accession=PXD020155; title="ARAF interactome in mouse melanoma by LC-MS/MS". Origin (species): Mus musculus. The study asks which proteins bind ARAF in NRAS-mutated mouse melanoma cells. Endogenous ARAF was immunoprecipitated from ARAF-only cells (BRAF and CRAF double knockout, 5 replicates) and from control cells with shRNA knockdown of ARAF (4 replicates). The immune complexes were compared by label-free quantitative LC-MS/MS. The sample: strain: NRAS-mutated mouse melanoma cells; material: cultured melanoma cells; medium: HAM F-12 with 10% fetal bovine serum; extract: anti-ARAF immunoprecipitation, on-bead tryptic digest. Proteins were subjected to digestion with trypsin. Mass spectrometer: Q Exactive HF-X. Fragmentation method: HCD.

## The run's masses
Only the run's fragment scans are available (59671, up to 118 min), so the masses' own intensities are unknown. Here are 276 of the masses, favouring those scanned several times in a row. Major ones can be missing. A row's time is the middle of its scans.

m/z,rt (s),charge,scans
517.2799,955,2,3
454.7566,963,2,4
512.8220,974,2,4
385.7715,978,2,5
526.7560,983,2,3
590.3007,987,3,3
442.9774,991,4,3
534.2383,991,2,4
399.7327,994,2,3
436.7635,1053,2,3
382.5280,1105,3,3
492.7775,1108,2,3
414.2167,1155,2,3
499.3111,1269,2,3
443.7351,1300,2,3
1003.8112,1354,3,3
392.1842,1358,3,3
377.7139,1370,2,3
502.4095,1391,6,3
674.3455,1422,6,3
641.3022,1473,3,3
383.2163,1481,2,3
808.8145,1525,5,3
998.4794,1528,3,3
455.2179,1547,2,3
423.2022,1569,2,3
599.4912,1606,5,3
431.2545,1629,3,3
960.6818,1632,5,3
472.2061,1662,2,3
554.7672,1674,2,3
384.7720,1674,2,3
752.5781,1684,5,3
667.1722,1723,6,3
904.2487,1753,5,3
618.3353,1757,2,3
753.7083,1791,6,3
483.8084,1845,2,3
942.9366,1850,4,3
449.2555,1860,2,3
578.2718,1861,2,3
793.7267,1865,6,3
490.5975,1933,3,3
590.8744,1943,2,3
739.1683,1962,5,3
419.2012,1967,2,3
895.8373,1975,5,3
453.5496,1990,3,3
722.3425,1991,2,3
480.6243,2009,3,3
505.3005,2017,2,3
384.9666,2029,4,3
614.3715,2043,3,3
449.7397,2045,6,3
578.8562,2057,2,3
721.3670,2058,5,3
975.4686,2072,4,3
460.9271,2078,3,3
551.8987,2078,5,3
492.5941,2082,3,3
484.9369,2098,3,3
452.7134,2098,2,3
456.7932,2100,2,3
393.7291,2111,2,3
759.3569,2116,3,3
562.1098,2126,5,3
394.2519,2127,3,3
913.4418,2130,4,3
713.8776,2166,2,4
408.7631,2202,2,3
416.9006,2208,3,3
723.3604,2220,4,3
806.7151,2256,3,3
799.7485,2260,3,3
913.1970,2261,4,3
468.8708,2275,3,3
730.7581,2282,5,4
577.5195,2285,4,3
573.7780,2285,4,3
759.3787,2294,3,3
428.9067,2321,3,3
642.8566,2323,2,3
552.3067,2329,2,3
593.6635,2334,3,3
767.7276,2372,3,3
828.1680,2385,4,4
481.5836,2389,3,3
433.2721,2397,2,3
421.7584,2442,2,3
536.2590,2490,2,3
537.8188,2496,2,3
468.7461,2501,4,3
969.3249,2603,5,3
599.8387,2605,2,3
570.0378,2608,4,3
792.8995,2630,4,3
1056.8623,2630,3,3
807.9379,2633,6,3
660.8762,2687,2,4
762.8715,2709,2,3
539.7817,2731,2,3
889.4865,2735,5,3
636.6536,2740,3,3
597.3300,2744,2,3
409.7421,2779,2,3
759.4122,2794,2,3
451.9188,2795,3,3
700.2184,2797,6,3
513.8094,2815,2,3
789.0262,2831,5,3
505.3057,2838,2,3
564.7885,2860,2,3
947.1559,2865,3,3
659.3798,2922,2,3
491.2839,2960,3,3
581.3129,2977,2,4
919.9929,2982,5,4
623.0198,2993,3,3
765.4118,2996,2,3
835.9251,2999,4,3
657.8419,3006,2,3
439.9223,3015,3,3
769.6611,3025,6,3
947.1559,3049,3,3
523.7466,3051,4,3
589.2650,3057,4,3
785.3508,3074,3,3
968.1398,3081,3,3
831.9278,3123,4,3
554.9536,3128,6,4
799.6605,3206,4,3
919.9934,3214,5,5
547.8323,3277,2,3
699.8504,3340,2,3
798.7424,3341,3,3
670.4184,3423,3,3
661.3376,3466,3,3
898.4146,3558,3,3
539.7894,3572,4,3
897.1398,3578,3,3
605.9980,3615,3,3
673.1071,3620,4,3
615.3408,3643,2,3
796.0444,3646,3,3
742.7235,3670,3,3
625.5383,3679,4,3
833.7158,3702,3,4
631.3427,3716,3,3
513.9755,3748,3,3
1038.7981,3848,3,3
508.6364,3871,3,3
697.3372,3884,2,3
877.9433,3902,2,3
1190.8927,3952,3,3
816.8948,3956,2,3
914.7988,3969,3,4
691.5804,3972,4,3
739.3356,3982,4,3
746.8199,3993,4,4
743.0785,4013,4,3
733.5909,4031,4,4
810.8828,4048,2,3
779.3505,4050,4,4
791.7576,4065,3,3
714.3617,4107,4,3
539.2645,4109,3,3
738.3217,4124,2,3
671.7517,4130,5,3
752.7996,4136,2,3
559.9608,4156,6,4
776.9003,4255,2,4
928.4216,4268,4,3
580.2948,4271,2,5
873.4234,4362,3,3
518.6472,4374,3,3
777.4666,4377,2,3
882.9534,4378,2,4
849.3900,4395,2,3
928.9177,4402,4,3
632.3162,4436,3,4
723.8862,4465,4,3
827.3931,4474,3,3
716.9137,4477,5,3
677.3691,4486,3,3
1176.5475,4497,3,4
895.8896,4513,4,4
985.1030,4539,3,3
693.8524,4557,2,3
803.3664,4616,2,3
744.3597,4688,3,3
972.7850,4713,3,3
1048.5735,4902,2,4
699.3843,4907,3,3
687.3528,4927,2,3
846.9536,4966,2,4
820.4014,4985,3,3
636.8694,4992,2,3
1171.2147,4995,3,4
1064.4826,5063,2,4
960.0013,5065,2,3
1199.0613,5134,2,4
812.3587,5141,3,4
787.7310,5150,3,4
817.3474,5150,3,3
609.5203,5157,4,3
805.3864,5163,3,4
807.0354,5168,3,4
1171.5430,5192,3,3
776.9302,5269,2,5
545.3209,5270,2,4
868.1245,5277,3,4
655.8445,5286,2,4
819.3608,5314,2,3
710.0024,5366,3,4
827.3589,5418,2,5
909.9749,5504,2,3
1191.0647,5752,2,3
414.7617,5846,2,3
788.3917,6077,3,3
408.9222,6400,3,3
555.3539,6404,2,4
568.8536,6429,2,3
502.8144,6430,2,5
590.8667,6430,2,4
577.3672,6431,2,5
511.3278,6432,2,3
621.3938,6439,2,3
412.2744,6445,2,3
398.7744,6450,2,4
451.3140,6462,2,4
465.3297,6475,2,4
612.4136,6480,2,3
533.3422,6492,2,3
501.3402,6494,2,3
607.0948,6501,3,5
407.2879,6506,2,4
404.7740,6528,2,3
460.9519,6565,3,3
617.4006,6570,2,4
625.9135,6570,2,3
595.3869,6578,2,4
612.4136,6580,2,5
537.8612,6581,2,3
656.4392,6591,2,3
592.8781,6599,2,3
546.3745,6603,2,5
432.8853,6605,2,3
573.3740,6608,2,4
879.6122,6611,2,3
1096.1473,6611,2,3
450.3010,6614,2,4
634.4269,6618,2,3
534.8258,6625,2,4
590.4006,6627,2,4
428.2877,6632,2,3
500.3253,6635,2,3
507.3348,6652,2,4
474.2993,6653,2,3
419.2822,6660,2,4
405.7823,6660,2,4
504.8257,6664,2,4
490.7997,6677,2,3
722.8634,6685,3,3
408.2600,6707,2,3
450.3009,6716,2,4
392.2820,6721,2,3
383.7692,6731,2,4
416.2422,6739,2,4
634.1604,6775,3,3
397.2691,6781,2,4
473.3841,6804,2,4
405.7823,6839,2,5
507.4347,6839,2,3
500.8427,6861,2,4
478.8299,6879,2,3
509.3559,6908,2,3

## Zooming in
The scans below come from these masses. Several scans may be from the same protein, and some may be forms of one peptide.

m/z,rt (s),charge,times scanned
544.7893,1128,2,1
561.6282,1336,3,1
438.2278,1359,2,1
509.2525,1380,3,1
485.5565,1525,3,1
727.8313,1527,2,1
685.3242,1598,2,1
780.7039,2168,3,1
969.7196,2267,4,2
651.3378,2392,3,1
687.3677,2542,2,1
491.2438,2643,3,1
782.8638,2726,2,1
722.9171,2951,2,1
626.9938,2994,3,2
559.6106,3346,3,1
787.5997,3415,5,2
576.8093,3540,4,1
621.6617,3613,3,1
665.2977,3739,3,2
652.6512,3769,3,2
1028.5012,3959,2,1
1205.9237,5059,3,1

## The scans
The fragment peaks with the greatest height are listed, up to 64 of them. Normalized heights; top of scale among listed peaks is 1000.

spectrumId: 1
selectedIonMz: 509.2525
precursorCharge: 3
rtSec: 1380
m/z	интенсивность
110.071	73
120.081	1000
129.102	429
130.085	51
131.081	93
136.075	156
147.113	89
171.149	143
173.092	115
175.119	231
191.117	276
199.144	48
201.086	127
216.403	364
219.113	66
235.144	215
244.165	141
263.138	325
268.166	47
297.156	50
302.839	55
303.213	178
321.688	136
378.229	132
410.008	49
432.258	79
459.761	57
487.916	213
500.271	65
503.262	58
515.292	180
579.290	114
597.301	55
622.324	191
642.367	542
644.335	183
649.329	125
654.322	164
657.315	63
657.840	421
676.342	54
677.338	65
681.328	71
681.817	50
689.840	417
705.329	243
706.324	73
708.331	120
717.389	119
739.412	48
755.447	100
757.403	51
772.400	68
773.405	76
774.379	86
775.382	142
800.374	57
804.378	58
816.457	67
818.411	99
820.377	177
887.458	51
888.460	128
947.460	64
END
Explained peaks: 120.081 [immonium F], 175.119 [y1], 191.117 [a2], 219.113 [b2], 303.213 [y2], 432.258 [y3], 487.916 [precursor-CH4SO+++], 515.292 [y4-CH4SO], 579.290 [y4], 622.324 [y10-CH4SO++], 644.335 [y5-CH4SO], 654.322 [y10++], 657.840 [y11-CH4SO++], 677.338 [a6], 681.328 [y11-NH3++], 689.840 [y11++], 705.329 [b6], 708.331 [y5], 818.411 [b7], 947.460 [b8]
Interpretation: FADRSQLEM(+15.99)EKR
Chance of being right: 0.99
Protein: Protein phosphatase 1 regulatory subunit 12A (Ppp1r12a, Q9DBR7)

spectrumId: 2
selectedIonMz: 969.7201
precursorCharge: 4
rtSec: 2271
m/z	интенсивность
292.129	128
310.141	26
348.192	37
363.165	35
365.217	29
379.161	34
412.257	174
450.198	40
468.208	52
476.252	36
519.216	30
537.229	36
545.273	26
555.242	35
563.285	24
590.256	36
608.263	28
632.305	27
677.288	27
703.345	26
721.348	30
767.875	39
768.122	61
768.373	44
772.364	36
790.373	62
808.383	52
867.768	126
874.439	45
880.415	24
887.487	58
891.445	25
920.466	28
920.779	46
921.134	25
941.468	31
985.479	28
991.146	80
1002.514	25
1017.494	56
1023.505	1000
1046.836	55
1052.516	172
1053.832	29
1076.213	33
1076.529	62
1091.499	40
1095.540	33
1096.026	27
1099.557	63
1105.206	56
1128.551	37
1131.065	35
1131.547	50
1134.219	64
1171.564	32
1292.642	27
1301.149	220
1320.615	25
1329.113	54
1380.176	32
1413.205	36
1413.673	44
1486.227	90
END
Explained peaks: 292.129 [int YQ], 310.141 [int PPD], 348.192 [b3], 363.165 [int AYQ], 365.217 [int VPAP], 379.161 [int YQS], 412.257 [y4], 450.198 [int AYQS], 468.208 [int PPDSA], 476.252 [b4], 545.273 [b5-H2O], 563.285 [b5], 632.305 [b6-H2O], 703.345 [b7-H2O], 721.348 [b7], 790.373 [b8-H2O], 808.383 [b8], 867.768 [y27+++], 887.487 [y9], 891.445 [y28+++], 920.466 [y29+++], 941.468 [y19++], 985.479 [b10-NH3], 991.146 [y31+++], 1002.514 [y10], 1023.505 [y32+++], 1052.516 [y33+++], 1095.540 [y22++], 1105.206 [y35+++], 1131.065 [y23++], 1134.219 [y36+++], 1292.642 [y27-NH3++], 1301.149 [y27++], 1329.113 [b28-NH3++], 1380.176 [y29++], 1486.227 [y31++]
Interpretation: IAYQSSASPPDSAPGSVANGHGGGRSQHTVDTTSSVPAPK
Chance of being right: 0.90
Protein: Ubiquitin-associated protein 2 (Ubap2, Q91VX2)

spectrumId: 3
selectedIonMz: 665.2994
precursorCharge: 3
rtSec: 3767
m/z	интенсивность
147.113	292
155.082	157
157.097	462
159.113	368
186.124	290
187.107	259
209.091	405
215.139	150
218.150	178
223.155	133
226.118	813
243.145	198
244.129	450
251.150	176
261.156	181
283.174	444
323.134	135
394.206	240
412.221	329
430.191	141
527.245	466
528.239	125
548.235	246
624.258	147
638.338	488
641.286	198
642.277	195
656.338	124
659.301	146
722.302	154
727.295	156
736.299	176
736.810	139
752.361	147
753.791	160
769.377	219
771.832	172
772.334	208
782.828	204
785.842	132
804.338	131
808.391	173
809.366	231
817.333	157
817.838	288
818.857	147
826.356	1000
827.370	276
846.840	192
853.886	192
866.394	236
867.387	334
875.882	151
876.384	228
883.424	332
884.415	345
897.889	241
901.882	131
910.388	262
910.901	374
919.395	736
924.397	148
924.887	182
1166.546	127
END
Explained peaks: 147.113 [y1], 157.097 [b2], 226.118 [b3-H2O], 243.145 [y2-H2O], 244.129 [b3], 261.156 [y2], 412.221 [b5-H2O], 659.301 [precursor-H2O+++], 782.828 [y15++], 817.838 [y16-NH3++], 826.356 [y16++], 875.882 [y17++], 876.384 [y17++ 13C], 910.388 [y18-H2O++], 919.395 [y18++]
Interpretation: GVSVSSGTGLPDMTGSVYNK + a calcium ion in place of two protons (+37.947 Da) (site open)
Chance of being right: 0.25
Protein: Ubiquitin-associated protein 2 (Ubap2, Q91VX2), if the peptide is right

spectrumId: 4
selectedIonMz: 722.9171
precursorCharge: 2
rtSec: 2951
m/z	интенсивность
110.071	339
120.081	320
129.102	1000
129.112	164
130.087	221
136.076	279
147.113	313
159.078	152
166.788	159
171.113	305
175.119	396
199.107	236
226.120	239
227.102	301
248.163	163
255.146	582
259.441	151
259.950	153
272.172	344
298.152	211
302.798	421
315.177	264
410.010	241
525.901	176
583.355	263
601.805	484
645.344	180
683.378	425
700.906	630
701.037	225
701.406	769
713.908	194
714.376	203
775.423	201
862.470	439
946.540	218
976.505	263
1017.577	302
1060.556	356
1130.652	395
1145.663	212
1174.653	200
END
Explained peaks: 129.112 [immonium R], 136.076 [immonium Y], 159.078 [b2], 175.119 [y1], 255.146 [y2-NH3], 272.172 [y2], 298.152 [b3-NH3], 315.177 [b3], 583.355 [y5], 645.344 [b6-NH3], 713.908 [precursor-H2O++], 862.470 [b8], 946.540 [y8], 1017.577 [y9], 1130.652 [y10]
Interpretation: GTRLAYVTPTIPR
Chance of being right: 0.99
Protein: Protein phosphatase 1 regulatory subunit 12A (Ppp1r12a, Q9DBR7)

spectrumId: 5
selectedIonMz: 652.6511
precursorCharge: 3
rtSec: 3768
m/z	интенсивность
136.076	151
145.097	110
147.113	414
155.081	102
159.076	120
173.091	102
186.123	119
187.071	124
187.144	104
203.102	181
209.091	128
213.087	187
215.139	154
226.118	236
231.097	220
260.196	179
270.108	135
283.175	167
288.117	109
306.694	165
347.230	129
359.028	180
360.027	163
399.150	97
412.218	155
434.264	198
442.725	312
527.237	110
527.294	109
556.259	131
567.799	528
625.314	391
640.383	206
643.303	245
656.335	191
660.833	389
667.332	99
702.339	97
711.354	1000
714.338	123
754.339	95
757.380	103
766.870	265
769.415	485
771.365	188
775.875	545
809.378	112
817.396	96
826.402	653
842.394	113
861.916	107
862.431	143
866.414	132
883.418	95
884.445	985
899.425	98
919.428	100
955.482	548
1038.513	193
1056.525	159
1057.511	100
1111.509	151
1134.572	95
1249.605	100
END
Explained peaks: 136.076 [immonium Y], 147.113 [y1], 226.118 [b3-H2O], 412.218 [b5-H2O], 556.259 [y10++], 667.332 [y6], 714.338 [b9-H2O], 899.425 [y8], 1057.511 [b12], 1111.509 [y10]
Interpretation: GVSVSSGTGLPDMTGSVYNK
Chance of being right: 0.60
Protein: Ubiquitin-associated protein 2 (Ubap2, Q91VX2), if the peptide is right

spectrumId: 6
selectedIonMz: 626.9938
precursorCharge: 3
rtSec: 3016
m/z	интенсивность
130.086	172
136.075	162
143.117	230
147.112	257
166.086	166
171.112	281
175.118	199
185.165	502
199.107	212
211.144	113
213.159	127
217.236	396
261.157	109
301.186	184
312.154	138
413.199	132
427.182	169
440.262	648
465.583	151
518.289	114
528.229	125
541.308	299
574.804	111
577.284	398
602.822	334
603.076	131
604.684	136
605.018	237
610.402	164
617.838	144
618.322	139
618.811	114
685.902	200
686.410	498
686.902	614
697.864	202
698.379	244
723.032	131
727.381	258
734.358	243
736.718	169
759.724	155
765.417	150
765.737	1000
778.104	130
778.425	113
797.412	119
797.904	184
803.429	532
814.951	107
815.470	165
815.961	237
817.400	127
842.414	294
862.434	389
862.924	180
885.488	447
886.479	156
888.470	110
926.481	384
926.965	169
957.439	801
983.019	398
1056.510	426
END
Explained peaks: 130.086 [y1-NH3], 147.112 [y1], 261.157 [y2], 518.289 [y4], 734.358 [y6], 817.400 [y7-CH4SO], 885.488 [b7]
Interpretation: LIRLMEEIM(+15.99)SEKENK
Chance of being right: 0.90
Protein: Probable ATP-dependent RNA helicase DDX5 (Ddx5, Q61656)
Probable second peptide in the scan: TPVDDWTPPAR, 2+, precursor 627.81. Ions: 175.118 [y1], 199.107 [b2], 413.199 [b4], 440.262 [y4], 528.229 [b5], 541.308 [y5], 727.381 [y6], 842.414 [y7], 957.439 [y8], 1056.510 [y9]

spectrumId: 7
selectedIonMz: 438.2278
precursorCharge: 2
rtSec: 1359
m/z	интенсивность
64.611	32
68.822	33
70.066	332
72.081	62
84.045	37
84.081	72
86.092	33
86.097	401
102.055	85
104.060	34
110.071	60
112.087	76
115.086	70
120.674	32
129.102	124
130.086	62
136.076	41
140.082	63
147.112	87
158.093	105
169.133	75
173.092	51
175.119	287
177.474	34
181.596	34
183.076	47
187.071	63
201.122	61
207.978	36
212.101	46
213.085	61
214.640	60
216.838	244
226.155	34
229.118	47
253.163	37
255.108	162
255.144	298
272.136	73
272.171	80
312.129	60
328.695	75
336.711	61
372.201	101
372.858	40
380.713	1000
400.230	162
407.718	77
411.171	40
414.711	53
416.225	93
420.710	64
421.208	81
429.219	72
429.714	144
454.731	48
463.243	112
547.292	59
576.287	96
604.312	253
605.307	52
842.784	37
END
Explained peaks: 70.066 [immonium P], 112.087 [immonium R-NH3], 158.093 [y1-NH3], 175.119 [y1], 255.108 [b2-NH3], 255.144 [y2-NH3], 272.136 [b2], 272.171 [y2], 312.129 [b3-NH3], 372.201 [y7-NH3++], 380.713 [y7++], 400.230 [y4], 429.219 [precursor-H2O++], 429.714 [precursor-NH3++], 547.292 [y5], 604.312 [y6]
Interpretation: DRGFGAPR
Chance of being right: 0.99
Protein: Probable ATP-dependent RNA helicase DDX5 (Ddx5, Q61656)

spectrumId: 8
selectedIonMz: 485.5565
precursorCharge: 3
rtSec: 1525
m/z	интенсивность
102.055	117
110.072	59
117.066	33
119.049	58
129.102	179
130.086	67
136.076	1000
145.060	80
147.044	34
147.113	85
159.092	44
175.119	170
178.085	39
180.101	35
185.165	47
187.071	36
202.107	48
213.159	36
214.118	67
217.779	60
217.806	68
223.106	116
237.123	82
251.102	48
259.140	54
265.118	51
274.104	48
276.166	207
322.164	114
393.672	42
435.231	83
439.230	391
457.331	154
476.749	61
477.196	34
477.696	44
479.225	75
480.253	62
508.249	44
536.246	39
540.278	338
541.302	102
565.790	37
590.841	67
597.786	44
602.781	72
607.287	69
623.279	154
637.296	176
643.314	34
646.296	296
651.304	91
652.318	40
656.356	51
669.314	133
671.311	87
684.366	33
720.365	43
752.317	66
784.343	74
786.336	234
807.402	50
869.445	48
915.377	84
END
Explained peaks: 102.055 [immonium E], 136.076 [immonium Y], 175.119 [y1], 223.106 [a2], 237.123 [int TY-CO], 251.102 [b2], 259.140 [y2-NH3], 265.118 [int TY], 276.166 [y2], 393.672 [b6++], 439.230 [y3], 480.253 [a4], 508.249 [b4], 536.246 [int RTYD], 540.278 [y4], 602.781 [y9++], 637.296 [y10-H2O++], 643.314 [a5], 646.296 [y10++], 651.304 [y5-H2O], 669.314 [y5], 671.311 [b5], 784.343 [y6], 786.336 [b6], 915.377 [b7]
Interpretation: YSRTYDETYTR
Chance of being right: 0.99
Protein: Protein phosphatase 1 regulatory subunit 12A (Ppp1r12a, Q9DBR7)

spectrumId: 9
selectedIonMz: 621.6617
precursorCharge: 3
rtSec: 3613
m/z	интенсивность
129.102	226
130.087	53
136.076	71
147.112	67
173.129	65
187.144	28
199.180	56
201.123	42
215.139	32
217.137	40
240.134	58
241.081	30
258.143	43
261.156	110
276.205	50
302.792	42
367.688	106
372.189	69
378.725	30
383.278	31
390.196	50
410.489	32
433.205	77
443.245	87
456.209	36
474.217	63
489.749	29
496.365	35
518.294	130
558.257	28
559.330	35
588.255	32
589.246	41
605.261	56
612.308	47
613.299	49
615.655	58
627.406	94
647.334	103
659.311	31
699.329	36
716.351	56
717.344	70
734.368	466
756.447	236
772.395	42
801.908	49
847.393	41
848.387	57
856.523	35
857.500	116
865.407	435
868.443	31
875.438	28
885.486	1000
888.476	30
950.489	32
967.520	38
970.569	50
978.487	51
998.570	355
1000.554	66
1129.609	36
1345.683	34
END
Relative to scan 6, this peptide measures about 16.00 Da lighter. Recurring here: scan 6's b7, y1, y2, y4 and y6.
Explained peaks: 129.102 [y1-H2O], 130.087 [y1-NH3], 147.112 [y1], 199.180 [a2], 240.134 [int EK-H2O], 258.143 [int EK], 261.156 [y2], 367.688 [y6++], 372.189 [y3-H2O], 378.725 [b6++], 383.278 [b3], 390.196 [y3], 433.205 [y7++], 443.245 [b7++], 474.217 [int SEKE], 489.749 [y8++], 496.365 [b4], 518.294 [y4], 615.655 [precursor-H2O+++], 627.406 [b5], 647.334 [y5], 716.351 [y6-H2O], 717.344 [y6-NH3], 734.368 [y6], 756.447 [b6], 801.908 [b13++], 847.393 [y7-H2O], 848.387 [y7-NH3], 865.407 [y7], 875.438 [y14++], 885.486 [b7], 970.569 [a8], 978.487 [y8], 998.570 [b8], 1129.609 [b9], 1345.683 [b11]
Interpretation: LIRLMEEIMSEKENK
Chance of being right: 0.99
Protein: Probable ATP-dependent RNA helicase DDX5 (Ddx5, Q61656)

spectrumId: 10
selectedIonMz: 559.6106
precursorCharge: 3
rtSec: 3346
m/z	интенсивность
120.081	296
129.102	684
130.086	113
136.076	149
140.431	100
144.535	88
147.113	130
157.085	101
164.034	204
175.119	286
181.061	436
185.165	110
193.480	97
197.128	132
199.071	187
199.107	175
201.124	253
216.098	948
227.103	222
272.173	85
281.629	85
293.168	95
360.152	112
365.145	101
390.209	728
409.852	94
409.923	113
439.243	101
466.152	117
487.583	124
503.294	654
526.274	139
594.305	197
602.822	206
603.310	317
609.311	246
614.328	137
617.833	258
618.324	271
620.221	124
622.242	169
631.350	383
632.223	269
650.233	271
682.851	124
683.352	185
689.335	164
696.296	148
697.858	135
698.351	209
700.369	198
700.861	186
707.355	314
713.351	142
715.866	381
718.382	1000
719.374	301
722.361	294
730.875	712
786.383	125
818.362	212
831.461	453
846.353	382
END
Explained peaks: 175.119 [y1], 197.128 [int PV], 199.071 [b2-NH3], 201.124 [int LS], 216.098 [b2], 390.209 [y3], 466.152 [b4], 503.294 [y4], 614.328 [y5-NH3], 622.242 [a6], 631.350 [y5], 632.223 [b6-H2O], 650.233 [b6], 700.369 [y6-H2O], 718.382 [y6], 722.361 [y13-H2O++], 786.383 [y14-H2O++], 818.362 [a8], 831.461 [y7], 846.353 [b8]
Interpretation: SQPEPSPVLSQLSQR and an aluminium ion in place of three protons (+23.958 Da), position not fixed by the fragments
Chance of being right: 0.90
Protein: Ubiquitin-associated protein 2 (Ubap2, Q91VX2)

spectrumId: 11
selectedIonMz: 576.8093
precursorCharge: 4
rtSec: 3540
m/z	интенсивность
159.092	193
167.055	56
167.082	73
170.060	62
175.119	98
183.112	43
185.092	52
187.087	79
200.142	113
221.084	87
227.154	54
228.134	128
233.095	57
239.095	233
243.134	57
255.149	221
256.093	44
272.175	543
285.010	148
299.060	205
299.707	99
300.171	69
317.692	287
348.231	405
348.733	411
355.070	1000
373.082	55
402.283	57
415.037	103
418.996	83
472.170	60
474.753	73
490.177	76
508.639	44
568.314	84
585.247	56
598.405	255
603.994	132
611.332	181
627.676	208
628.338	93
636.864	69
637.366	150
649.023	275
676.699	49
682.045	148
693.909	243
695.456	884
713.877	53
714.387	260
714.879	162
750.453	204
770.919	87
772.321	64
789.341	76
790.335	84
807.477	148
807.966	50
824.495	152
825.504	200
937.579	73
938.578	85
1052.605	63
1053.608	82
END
Explained peaks: -
Interpretation: not identified
Part of the spectrum fits: WIGSETDLEPPVVKR, 3+, precursor 575.98. Ions: 175.119 [y1], 300.171 [b2], 402.283 [y3], 598.405 [y5], 695.456 [y6], 789.341 [b7], 824.495 [y7], 937.579 [y8], 1052.605 [y9]

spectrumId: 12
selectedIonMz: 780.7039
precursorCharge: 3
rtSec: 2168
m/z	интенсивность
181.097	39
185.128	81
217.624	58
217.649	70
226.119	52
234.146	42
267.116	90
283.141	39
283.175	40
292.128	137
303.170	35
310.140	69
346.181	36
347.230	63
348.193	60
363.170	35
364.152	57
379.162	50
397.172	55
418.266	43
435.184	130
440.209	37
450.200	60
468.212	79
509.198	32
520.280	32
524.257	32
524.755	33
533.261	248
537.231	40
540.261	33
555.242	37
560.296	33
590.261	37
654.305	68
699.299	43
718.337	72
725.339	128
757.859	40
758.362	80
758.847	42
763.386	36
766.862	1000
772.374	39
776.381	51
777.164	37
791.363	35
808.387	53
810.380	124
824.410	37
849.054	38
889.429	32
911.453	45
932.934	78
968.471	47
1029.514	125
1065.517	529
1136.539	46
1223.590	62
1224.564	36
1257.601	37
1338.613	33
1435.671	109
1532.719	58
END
Compared with scan 2, the neutral mass is about 1535.76 Da lighter. Recurring here: scan 2's b3 and b8. Shifted by that mass, divided by the ion's charge: scan 2's y27++ to 533.261 (y12++ here), y31++ to 718.337 (y16++ here).
Explained peaks: 185.128 [b2], 226.119 [int APG], 292.128 [int YQ], 310.140 [int PPD], 346.181 [y4], 348.193 [b3], 363.170 [y8++], 379.162 [int YQS], 397.172 [int SPPD], 450.200 [int AYQS], 468.212 [int PPDSA], 524.257 [y12-H2O++], 524.755 [y12-NH3++], 533.261 [y12++], 540.261 [y6], 654.305 [y7], 718.337 [y16++], 725.339 [y8], 757.859 [y17-H2O++], 758.362 [y17-NH3++], 766.862 [y17++], 791.363 [b8-NH3], 808.387 [b8], 810.380 [y18++], 824.410 [y9], 889.429 [y20++], 911.453 [y10], 932.934 [y21++], 968.471 [y11], 1065.517 [y12], 1136.539 [y13], 1223.590 [y14], 1338.613 [y15], 1435.671 [y16], 1532.719 [y17]
Interpretation: IAYQSSASPPDSAPGSVANGHGGGR
Chance of being right: 0.99
Protein: Ubiquitin-associated protein 2 (Ubap2, Q91VX2)

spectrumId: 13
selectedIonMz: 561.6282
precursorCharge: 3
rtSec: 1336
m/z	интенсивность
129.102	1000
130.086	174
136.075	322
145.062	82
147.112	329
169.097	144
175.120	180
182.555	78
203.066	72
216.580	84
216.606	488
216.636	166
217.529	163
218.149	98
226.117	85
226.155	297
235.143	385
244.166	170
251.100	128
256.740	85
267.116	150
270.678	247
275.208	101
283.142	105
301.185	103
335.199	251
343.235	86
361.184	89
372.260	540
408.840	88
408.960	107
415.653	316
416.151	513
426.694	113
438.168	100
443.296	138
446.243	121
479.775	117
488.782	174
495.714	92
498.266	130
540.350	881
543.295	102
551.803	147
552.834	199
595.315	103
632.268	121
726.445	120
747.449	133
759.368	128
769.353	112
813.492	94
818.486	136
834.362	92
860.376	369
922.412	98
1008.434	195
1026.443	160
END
Explained peaks: 129.102 [y1-H2O], 130.086 [y1-NH3], 147.112 [y1], 270.678 [y5++], 275.208 [y2], 372.260 [y3], 426.694 [b8-H2O++], 443.296 [y4], 540.350 [y5], 726.445 [y7], 769.353 [b7], 813.492 [y8], 1026.443 [b10-H2O]
Interpretation: SQHTVDTTSSVPAPKK
Chance of being right: 0.99
Protein: Ubiquitin-associated protein 2 (Ubap2, Q91VX2)

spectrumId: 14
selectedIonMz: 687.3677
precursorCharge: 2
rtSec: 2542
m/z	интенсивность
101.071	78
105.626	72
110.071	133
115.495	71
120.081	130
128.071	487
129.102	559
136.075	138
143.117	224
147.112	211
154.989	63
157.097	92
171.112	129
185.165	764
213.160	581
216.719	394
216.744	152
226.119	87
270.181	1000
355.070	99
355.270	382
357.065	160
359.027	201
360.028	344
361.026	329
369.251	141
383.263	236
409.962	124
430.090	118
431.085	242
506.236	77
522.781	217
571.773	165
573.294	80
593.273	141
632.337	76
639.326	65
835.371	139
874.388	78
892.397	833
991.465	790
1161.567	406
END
Explained peaks: 129.102 [y1-H2O], 143.117 [int GI-CO], 147.112 [y1], 157.097 [int VG], 171.112 [int GI], 185.165 [a2], 213.160 [b2], 270.181 [b3], 355.270 [a4], 383.263 [b4], 506.236 [y4], 593.273 [y5], 835.371 [y8], 874.388 [y9-H2O], 892.397 [y9], 991.465 [y10], 1161.567 [y12]
Interpretation: LVGIVGGNASETEK
Chance of being right: 0.99
Protein: A-kinase anchor protein 9 (Akap9, Q70FJ1)

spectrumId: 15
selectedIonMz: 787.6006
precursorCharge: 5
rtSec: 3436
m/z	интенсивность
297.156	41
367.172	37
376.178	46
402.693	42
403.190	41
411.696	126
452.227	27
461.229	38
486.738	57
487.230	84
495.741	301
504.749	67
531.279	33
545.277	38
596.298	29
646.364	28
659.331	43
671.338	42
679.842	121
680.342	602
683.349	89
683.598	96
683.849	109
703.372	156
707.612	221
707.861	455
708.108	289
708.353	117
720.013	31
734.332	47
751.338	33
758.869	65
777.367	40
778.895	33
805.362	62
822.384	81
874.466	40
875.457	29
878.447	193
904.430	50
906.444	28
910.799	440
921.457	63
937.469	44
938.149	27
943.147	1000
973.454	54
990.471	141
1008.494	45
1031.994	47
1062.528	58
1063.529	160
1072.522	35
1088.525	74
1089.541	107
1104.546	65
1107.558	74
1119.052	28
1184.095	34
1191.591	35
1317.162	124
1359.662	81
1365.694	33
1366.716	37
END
Explained peaks: 367.172 [b6-H2O++], 376.178 [b6++], 402.693 [b7-H2O++], 403.190 [b7-NH3++], 411.696 [b7++], 452.227 [b8-H2O++], 461.229 [b8++], 495.741 [b9-H2O++], 504.749 [b9++], 531.279 [y5-H2O], 545.277 [b10-H2O++], 646.364 [y6], 703.372 [y7], 734.332 [b6-NH3], 751.338 [b6], 758.869 [y15++], 805.362 [b7-NH3], 822.384 [b7], 878.447 [y26+++], 904.430 [b8-NH3], 910.799 [y27+++], 921.457 [b8], 943.147 [y28+++], 990.471 [b9-H2O], 1008.494 [b9], 1089.541 [b10-H2O], 1104.546 [y33+++], 1107.558 [b10], 1119.052 [y22++], 1317.162 [y26++], 1365.694 [y27++]
Interpretation: QQHQTQAVSVPPPGLESFSSLAKPRESTAGDGPSTVSR
Chance of being right: 0.90
Protein: Ubiquitin-associated protein 2 (Ubap2, Q91VX2)

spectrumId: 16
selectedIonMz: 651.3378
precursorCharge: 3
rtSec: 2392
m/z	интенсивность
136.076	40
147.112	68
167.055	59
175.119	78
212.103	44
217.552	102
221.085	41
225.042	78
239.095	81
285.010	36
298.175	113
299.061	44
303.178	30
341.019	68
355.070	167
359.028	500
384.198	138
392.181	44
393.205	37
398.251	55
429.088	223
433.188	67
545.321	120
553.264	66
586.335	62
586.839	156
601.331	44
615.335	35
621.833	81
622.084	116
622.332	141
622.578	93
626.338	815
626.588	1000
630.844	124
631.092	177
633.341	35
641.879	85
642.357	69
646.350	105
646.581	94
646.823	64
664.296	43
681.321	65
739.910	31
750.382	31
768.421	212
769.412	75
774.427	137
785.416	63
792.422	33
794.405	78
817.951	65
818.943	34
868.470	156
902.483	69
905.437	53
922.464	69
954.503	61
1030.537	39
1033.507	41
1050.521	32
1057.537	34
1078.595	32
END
Explained peaks: 136.076 [immonium Y], 147.112 [y1], 398.251 [b3], 545.321 [b4], 553.264 [y4], 664.296 [y5-NH3], 681.321 [y5], 774.427 [b6], 794.405 [y6], 902.483 [b7], 905.437 [y7-NH3], 922.464 [y7], 1030.537 [b8], 1050.521 [y8]
Interpretation: RQIFTQQQQLQDYQK
Chance of being right: 0.90
Protein: A-kinase anchor protein 9 (Akap9, Q70FJ1)

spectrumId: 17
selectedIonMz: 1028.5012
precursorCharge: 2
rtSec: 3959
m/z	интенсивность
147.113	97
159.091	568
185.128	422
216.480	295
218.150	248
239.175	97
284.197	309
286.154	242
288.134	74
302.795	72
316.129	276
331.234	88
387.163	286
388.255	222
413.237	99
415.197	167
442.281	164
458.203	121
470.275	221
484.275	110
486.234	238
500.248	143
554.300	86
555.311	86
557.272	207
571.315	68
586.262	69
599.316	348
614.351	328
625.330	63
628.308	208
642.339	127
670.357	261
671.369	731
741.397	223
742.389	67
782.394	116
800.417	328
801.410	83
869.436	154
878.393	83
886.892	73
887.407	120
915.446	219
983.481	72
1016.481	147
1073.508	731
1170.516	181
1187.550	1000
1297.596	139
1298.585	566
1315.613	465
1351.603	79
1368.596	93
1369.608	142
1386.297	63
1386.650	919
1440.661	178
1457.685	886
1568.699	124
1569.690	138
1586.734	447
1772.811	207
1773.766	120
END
Explained peaks: 147.113 [y1], 159.091 [immonium W], 185.128 [b2], 218.150 [y2], 284.197 [b3], 286.154 [int VW], 288.134 [int WE-CO], 316.129 [int WE], 331.234 [y3], 387.163 [int WEA], 388.255 [y4], 415.197 [int VWE], 442.281 [a4], 458.203 [int WEAA], 470.275 [b4], 486.234 [int AVWE], 599.316 [b5], 614.351 [y6], 670.357 [b6], 671.369 [y7], 741.397 [b7], 782.394 [y8-H2O], 800.417 [y8], 869.436 [b8], 878.393 [y17-NH3++], 886.892 [y17++], 915.446 [y9], 983.481 [b9], 1016.481 [y10], 1073.508 [y11], 1170.516 [y12-NH3], 1187.550 [y12], 1297.596 [y13-H2O], 1298.585 [y13-NH3], 1315.613 [y13], 1368.596 [b13-NH3], 1369.608 [y14-NH3], 1386.650 [y14], 1440.661 [y15-NH3], 1457.685 [y15], 1568.699 [y16-H2O], 1569.690 [y16-NH3], 1586.734 [y16], 1772.811 [y17]
Interpretation: LAVWEAAQNGTDEGPEGLAK
Chance of being right: 0.99
Protein: Ubiquitin-associated protein 2 (Ubap2, Q91VX2)

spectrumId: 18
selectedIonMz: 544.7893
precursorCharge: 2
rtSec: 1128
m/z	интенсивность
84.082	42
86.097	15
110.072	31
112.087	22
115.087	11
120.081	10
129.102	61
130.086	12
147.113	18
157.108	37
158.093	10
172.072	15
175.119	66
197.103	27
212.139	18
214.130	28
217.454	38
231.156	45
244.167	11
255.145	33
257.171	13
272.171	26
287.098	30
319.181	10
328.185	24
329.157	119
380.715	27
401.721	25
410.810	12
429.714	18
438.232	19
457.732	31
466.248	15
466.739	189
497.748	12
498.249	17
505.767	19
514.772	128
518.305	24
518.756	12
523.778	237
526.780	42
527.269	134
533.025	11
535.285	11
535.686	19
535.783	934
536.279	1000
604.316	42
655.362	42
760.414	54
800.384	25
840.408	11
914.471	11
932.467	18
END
Relative to scan 7, the neutral mass is about 213.12 Da heavier. The peaks in common include scan 7's y1, y2, y6 and y7++. Shifted by that mass: that scan's y5 to 760.414 (y7 here).
Explained peaks: 112.087 [immonium R-NH3], 120.081 [immonium F], 157.108 [y1-H2O], 158.093 [y1-NH3], 175.119 [y1], 197.103 [b2-NH3], 214.130 [b2], 255.145 [y2-NH3], 272.171 [y2], 329.157 [b3], 380.715 [y7++], 429.714 [y8-NH3++], 438.232 [y8++], 457.732 [b9++], 535.783 [precursor-H2O++], 536.279 [precursor-NH3++], 604.316 [y6], 760.414 [y7], 800.384 [b8-NH3]
Interpretation: GRDRGFGAPR
Chance of being right: 0.99
Protein: Probable ATP-dependent RNA helicase DDX5 (Ddx5, Q61656)

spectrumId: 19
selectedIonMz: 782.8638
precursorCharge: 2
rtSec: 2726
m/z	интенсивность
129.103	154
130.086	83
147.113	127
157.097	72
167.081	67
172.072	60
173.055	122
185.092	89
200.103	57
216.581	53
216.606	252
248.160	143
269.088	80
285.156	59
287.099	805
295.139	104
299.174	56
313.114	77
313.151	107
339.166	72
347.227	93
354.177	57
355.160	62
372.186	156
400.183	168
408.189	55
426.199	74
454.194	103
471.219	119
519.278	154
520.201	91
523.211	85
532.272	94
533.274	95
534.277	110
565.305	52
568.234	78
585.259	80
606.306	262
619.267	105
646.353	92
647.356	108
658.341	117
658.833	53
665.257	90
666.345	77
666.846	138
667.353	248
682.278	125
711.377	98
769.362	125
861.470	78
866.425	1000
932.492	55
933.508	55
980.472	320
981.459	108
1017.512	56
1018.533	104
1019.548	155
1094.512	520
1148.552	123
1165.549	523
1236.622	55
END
Explained peaks: 129.103 [y1-H2O], 130.086 [y1-NH3], 147.113 [y1], 172.072 [int GN], 173.055 [b2], 248.160 [y2], 269.088 [b3-H2O], 285.156 [int GNL], 287.099 [b3], 347.227 [y3], 372.186 [a4], 400.183 [b4], 454.194 [b5-NH3], 471.219 [b5], 519.278 [y5], 520.201 [int PYSGD], 568.234 [b6-NH3], 585.259 [b6], 606.306 [y6], 619.267 [int PYSGDV], 682.278 [b7-NH3], 769.362 [y7], 866.425 [y8], 980.472 [y9], 1094.512 [y10], 1165.549 [y11]
Interpretation: DGNLANNPYSGDVTK
Chance of being right: 0.99
Protein: Ubiquitin-associated protein 2 (Ubap2, Q91VX2)

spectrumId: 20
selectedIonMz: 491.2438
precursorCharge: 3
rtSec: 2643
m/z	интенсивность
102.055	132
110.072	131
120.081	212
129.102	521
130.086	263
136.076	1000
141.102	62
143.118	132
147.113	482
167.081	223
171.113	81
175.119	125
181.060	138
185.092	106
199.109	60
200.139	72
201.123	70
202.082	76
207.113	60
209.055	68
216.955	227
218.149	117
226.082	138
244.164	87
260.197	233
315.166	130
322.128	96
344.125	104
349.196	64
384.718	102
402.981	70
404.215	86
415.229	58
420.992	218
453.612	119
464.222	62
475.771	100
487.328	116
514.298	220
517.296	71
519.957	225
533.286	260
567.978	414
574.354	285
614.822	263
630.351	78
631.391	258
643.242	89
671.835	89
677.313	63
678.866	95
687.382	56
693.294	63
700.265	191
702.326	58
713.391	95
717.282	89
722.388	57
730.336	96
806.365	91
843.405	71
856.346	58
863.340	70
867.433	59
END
Explained peaks: 102.055 [a1], 129.102 [y1-H2O], 130.086 [y1-NH3], 136.076 [immonium Y], 147.113 [y1], 226.082 [b2-H2O], 244.164 [y4++], 260.197 [y2], 315.166 [int SNL], 464.222 [int RGYS], 475.771 [y8++], 487.328 [y4], 533.286 [y9++], 574.354 [y5], 614.822 [y10++], 671.835 [y11++], 717.282 [b6-H2O]
Interpretation: ENYDRGYSNLLK
Chance of being right: 0.99
Protein: Probable ATP-dependent RNA helicase DDX5 (Ddx5, Q61656)

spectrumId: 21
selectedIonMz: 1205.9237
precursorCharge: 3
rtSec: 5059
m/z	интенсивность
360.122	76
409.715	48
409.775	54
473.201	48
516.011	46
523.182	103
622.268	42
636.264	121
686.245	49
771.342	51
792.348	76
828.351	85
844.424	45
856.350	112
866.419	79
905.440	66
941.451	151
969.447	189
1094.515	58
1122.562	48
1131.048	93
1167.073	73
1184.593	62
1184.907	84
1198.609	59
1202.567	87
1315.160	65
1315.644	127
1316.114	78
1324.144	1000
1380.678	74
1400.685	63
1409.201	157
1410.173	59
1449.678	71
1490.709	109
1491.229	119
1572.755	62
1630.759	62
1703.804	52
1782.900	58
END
Explained peaks: 360.122 [int PM(+15.99)D], 473.201 [b4], 523.182 [int PM(+15.99)DY], 636.264 [b5], 686.245 [int PM(+15.99)DYY], 792.348 [b7-CH4SO], 828.351 [a7], 856.350 [b7], 866.419 [y8], 1094.515 [y10], 1131.048 [y22++], 1315.160 [y26-H2O++], 1315.644 [y26-NH3++], 1324.144 [y26++], 1380.678 [y27++], 1400.685 [y28-NH3++], 1409.201 [y28++], 1449.678 [y14], 1490.709 [y29++], 1703.804 [y16-NH3]
Interpretation: LPM(+15.99)DYYGIPFAAPTALASRDGNLANNPYSGDVTK
Chance of being right: 0.90
Protein: Ubiquitin-associated protein 2 (Ubap2, Q91VX2)

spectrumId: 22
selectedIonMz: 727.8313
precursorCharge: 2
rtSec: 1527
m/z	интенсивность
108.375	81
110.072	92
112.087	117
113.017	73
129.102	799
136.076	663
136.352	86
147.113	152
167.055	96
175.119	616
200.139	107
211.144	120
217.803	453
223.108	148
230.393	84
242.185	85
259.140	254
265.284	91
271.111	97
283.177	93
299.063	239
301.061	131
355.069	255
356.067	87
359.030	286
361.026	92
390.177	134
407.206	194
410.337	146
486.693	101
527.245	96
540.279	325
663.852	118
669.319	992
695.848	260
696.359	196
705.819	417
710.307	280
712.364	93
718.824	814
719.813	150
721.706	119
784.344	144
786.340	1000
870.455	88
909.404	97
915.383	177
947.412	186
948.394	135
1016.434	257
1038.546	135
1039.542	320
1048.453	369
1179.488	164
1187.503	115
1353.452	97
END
The same neutral mass as scan 8, in a different charge state and at about the same time. The peaks in common include that scan's b6, b7, y1, y4, y5 and y6.
Explained peaks: 112.087 [immonium R-NH3], 136.076 [immonium Y], 175.119 [y1], 223.108 [a2], 259.140 [y2-NH3], 390.177 [b3-NH3], 407.206 [b3], 540.279 [y4], 669.319 [y5], 718.824 [precursor-H2O++], 784.344 [y6], 786.340 [b6], 915.383 [b7], 947.412 [y7], 1016.434 [b8], 1048.453 [y8], 1179.488 [b9]
Interpretation: YSRTYDETYTR
Chance of being right: 0.99
Protein: Protein phosphatase 1 regulatory subunit 12A (Ppp1r12a, Q9DBR7)

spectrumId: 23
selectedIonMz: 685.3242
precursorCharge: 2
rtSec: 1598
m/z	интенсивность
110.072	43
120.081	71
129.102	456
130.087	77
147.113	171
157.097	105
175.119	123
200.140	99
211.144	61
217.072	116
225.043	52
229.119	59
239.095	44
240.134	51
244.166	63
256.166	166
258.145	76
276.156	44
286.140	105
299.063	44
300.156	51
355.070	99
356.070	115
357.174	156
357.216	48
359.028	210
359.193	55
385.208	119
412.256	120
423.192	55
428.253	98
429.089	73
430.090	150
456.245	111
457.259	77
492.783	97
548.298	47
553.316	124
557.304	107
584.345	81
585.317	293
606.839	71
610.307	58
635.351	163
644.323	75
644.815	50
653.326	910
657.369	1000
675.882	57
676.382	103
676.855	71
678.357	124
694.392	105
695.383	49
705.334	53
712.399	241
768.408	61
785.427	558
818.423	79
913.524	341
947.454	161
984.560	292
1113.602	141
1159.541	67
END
Relative to scan 1, this peptide measures about 156.10 Da lighter. The peaks in common include scan 1's b6, b7 and b8. Shifted by that mass: that scan's y2 to 147.113 (y1 here), y3 to 276.156 (y2 here), y4 to 423.192 (y3 here).
Explained peaks: 120.081 [immonium F], 129.102 [y1-H2O], 130.087 [y1-NH3], 147.113 [y1], 258.145 [y2-H2O], 276.156 [y2], 359.193 [y3-CH4SO], 423.192 [y3], 653.326 [precursor-CH4SO++], 705.334 [b6], 818.423 [b7], 947.454 [b8], 1159.541 [b10-CH4SO]
Interpretation: FADRSQLEM(+15.99)EK
Chance of being right: 0.90
Protein: Protein phosphatase 1 regulatory subunit 12A (Ppp1r12a, Q9DBR7)

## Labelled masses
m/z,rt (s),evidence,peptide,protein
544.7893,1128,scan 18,GRDRGFGAPR,Ddx5
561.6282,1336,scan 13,SQHTVDTTSSVPAPKK,Ubap2
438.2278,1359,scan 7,DRGFGAPR,Ddx5
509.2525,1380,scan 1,FADRSQLEM(+15.99)EKR,Ppp1r12a
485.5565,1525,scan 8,YSRTYDETYTR,Ppp1r12a
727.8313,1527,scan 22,YSRTYDETYTR,Ppp1r12a
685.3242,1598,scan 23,FADRSQLEM(+15.99)EK,Ppp1r12a
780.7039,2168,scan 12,IAYQSSASPPDSAPGSVANGHGGGR,Ubap2
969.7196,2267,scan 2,IAYQSSASPPDSAPGSVANGHGGGRSQHTVDTTSSVPAPK,Ubap2
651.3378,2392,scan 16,RQIFTQQQQLQDYQK,Akap9
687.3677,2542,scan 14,LVGIVGGNASETEK,Akap9
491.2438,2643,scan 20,ENYDRGYSNLLK,Ddx5
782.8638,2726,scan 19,DGNLANNPYSGDVTK,Ubap2
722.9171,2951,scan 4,GTRLAYVTPTIPR,Ppp1r12a
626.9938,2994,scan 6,LIRLMEEIM(+15.99)SEKENK,Ddx5
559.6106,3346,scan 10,SQPEPSPVLSQLSQR with an aluminium ion in place of three protons (+23.958 Da); the site is not settled,Ubap2
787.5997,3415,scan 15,QQHQTQAVSVPPPGLESFSSLAKPRESTAGDGPSTVSR,Ubap2
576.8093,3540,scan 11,unknown,-
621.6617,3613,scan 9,LIRLMEEIMSEKENK,Ddx5
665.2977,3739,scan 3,"GVSVSSGTGLPDMTGSVYNK and a calcium ion in place of two protons (+37.947 Da), position not fixed by the fragments (only a guess)","Ubap2, if the peptide is right"
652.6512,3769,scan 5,GVSVSSGTGLPDMTGSVYNK (uncertain),"Ubap2, if the peptide is right"
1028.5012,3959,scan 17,LAVWEAAQNGTDEGPEGLAK,Ubap2
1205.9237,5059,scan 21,LPM(+15.99)DYYGIPFAAPTALASRDGNLANNPYSGDVTK,Ubap2

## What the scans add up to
- Scans 1, 4, 8, 22 and 23: 4 peptides of Protein phosphatase 1 regulatory subunit 12A (Ppp1r12a, Q9DBR7). These scans cover residues 491-503, 756-766 and 973-984 of its 1029 residues.
- Scans 2, 10, 12, 13, 15, 17, 19 and 21: 8 peptides of Ubiquitin-associated protein 2 (Ubap2, Q91VX2). These scans cover residues 212-231, 428-480, 627-667 and 849-882 of its 1132 residues. Scans 3 and 5 may belong here too.
- Scans 6, 7, 9, 18 and 20: 4 peptides of Probable ATP-dependent RNA helicase DDX5 (Ddx5, Q61656). These scans cover residues 11-20, 329-343 and 512-523 of its 614 residues.
- Scans 14 and 16: 2 peptides of A-kinase anchor protein 9 (Akap9, Q70FJ1). These scans cover residues 254-268 and 2582-2595 of its 3797 residues.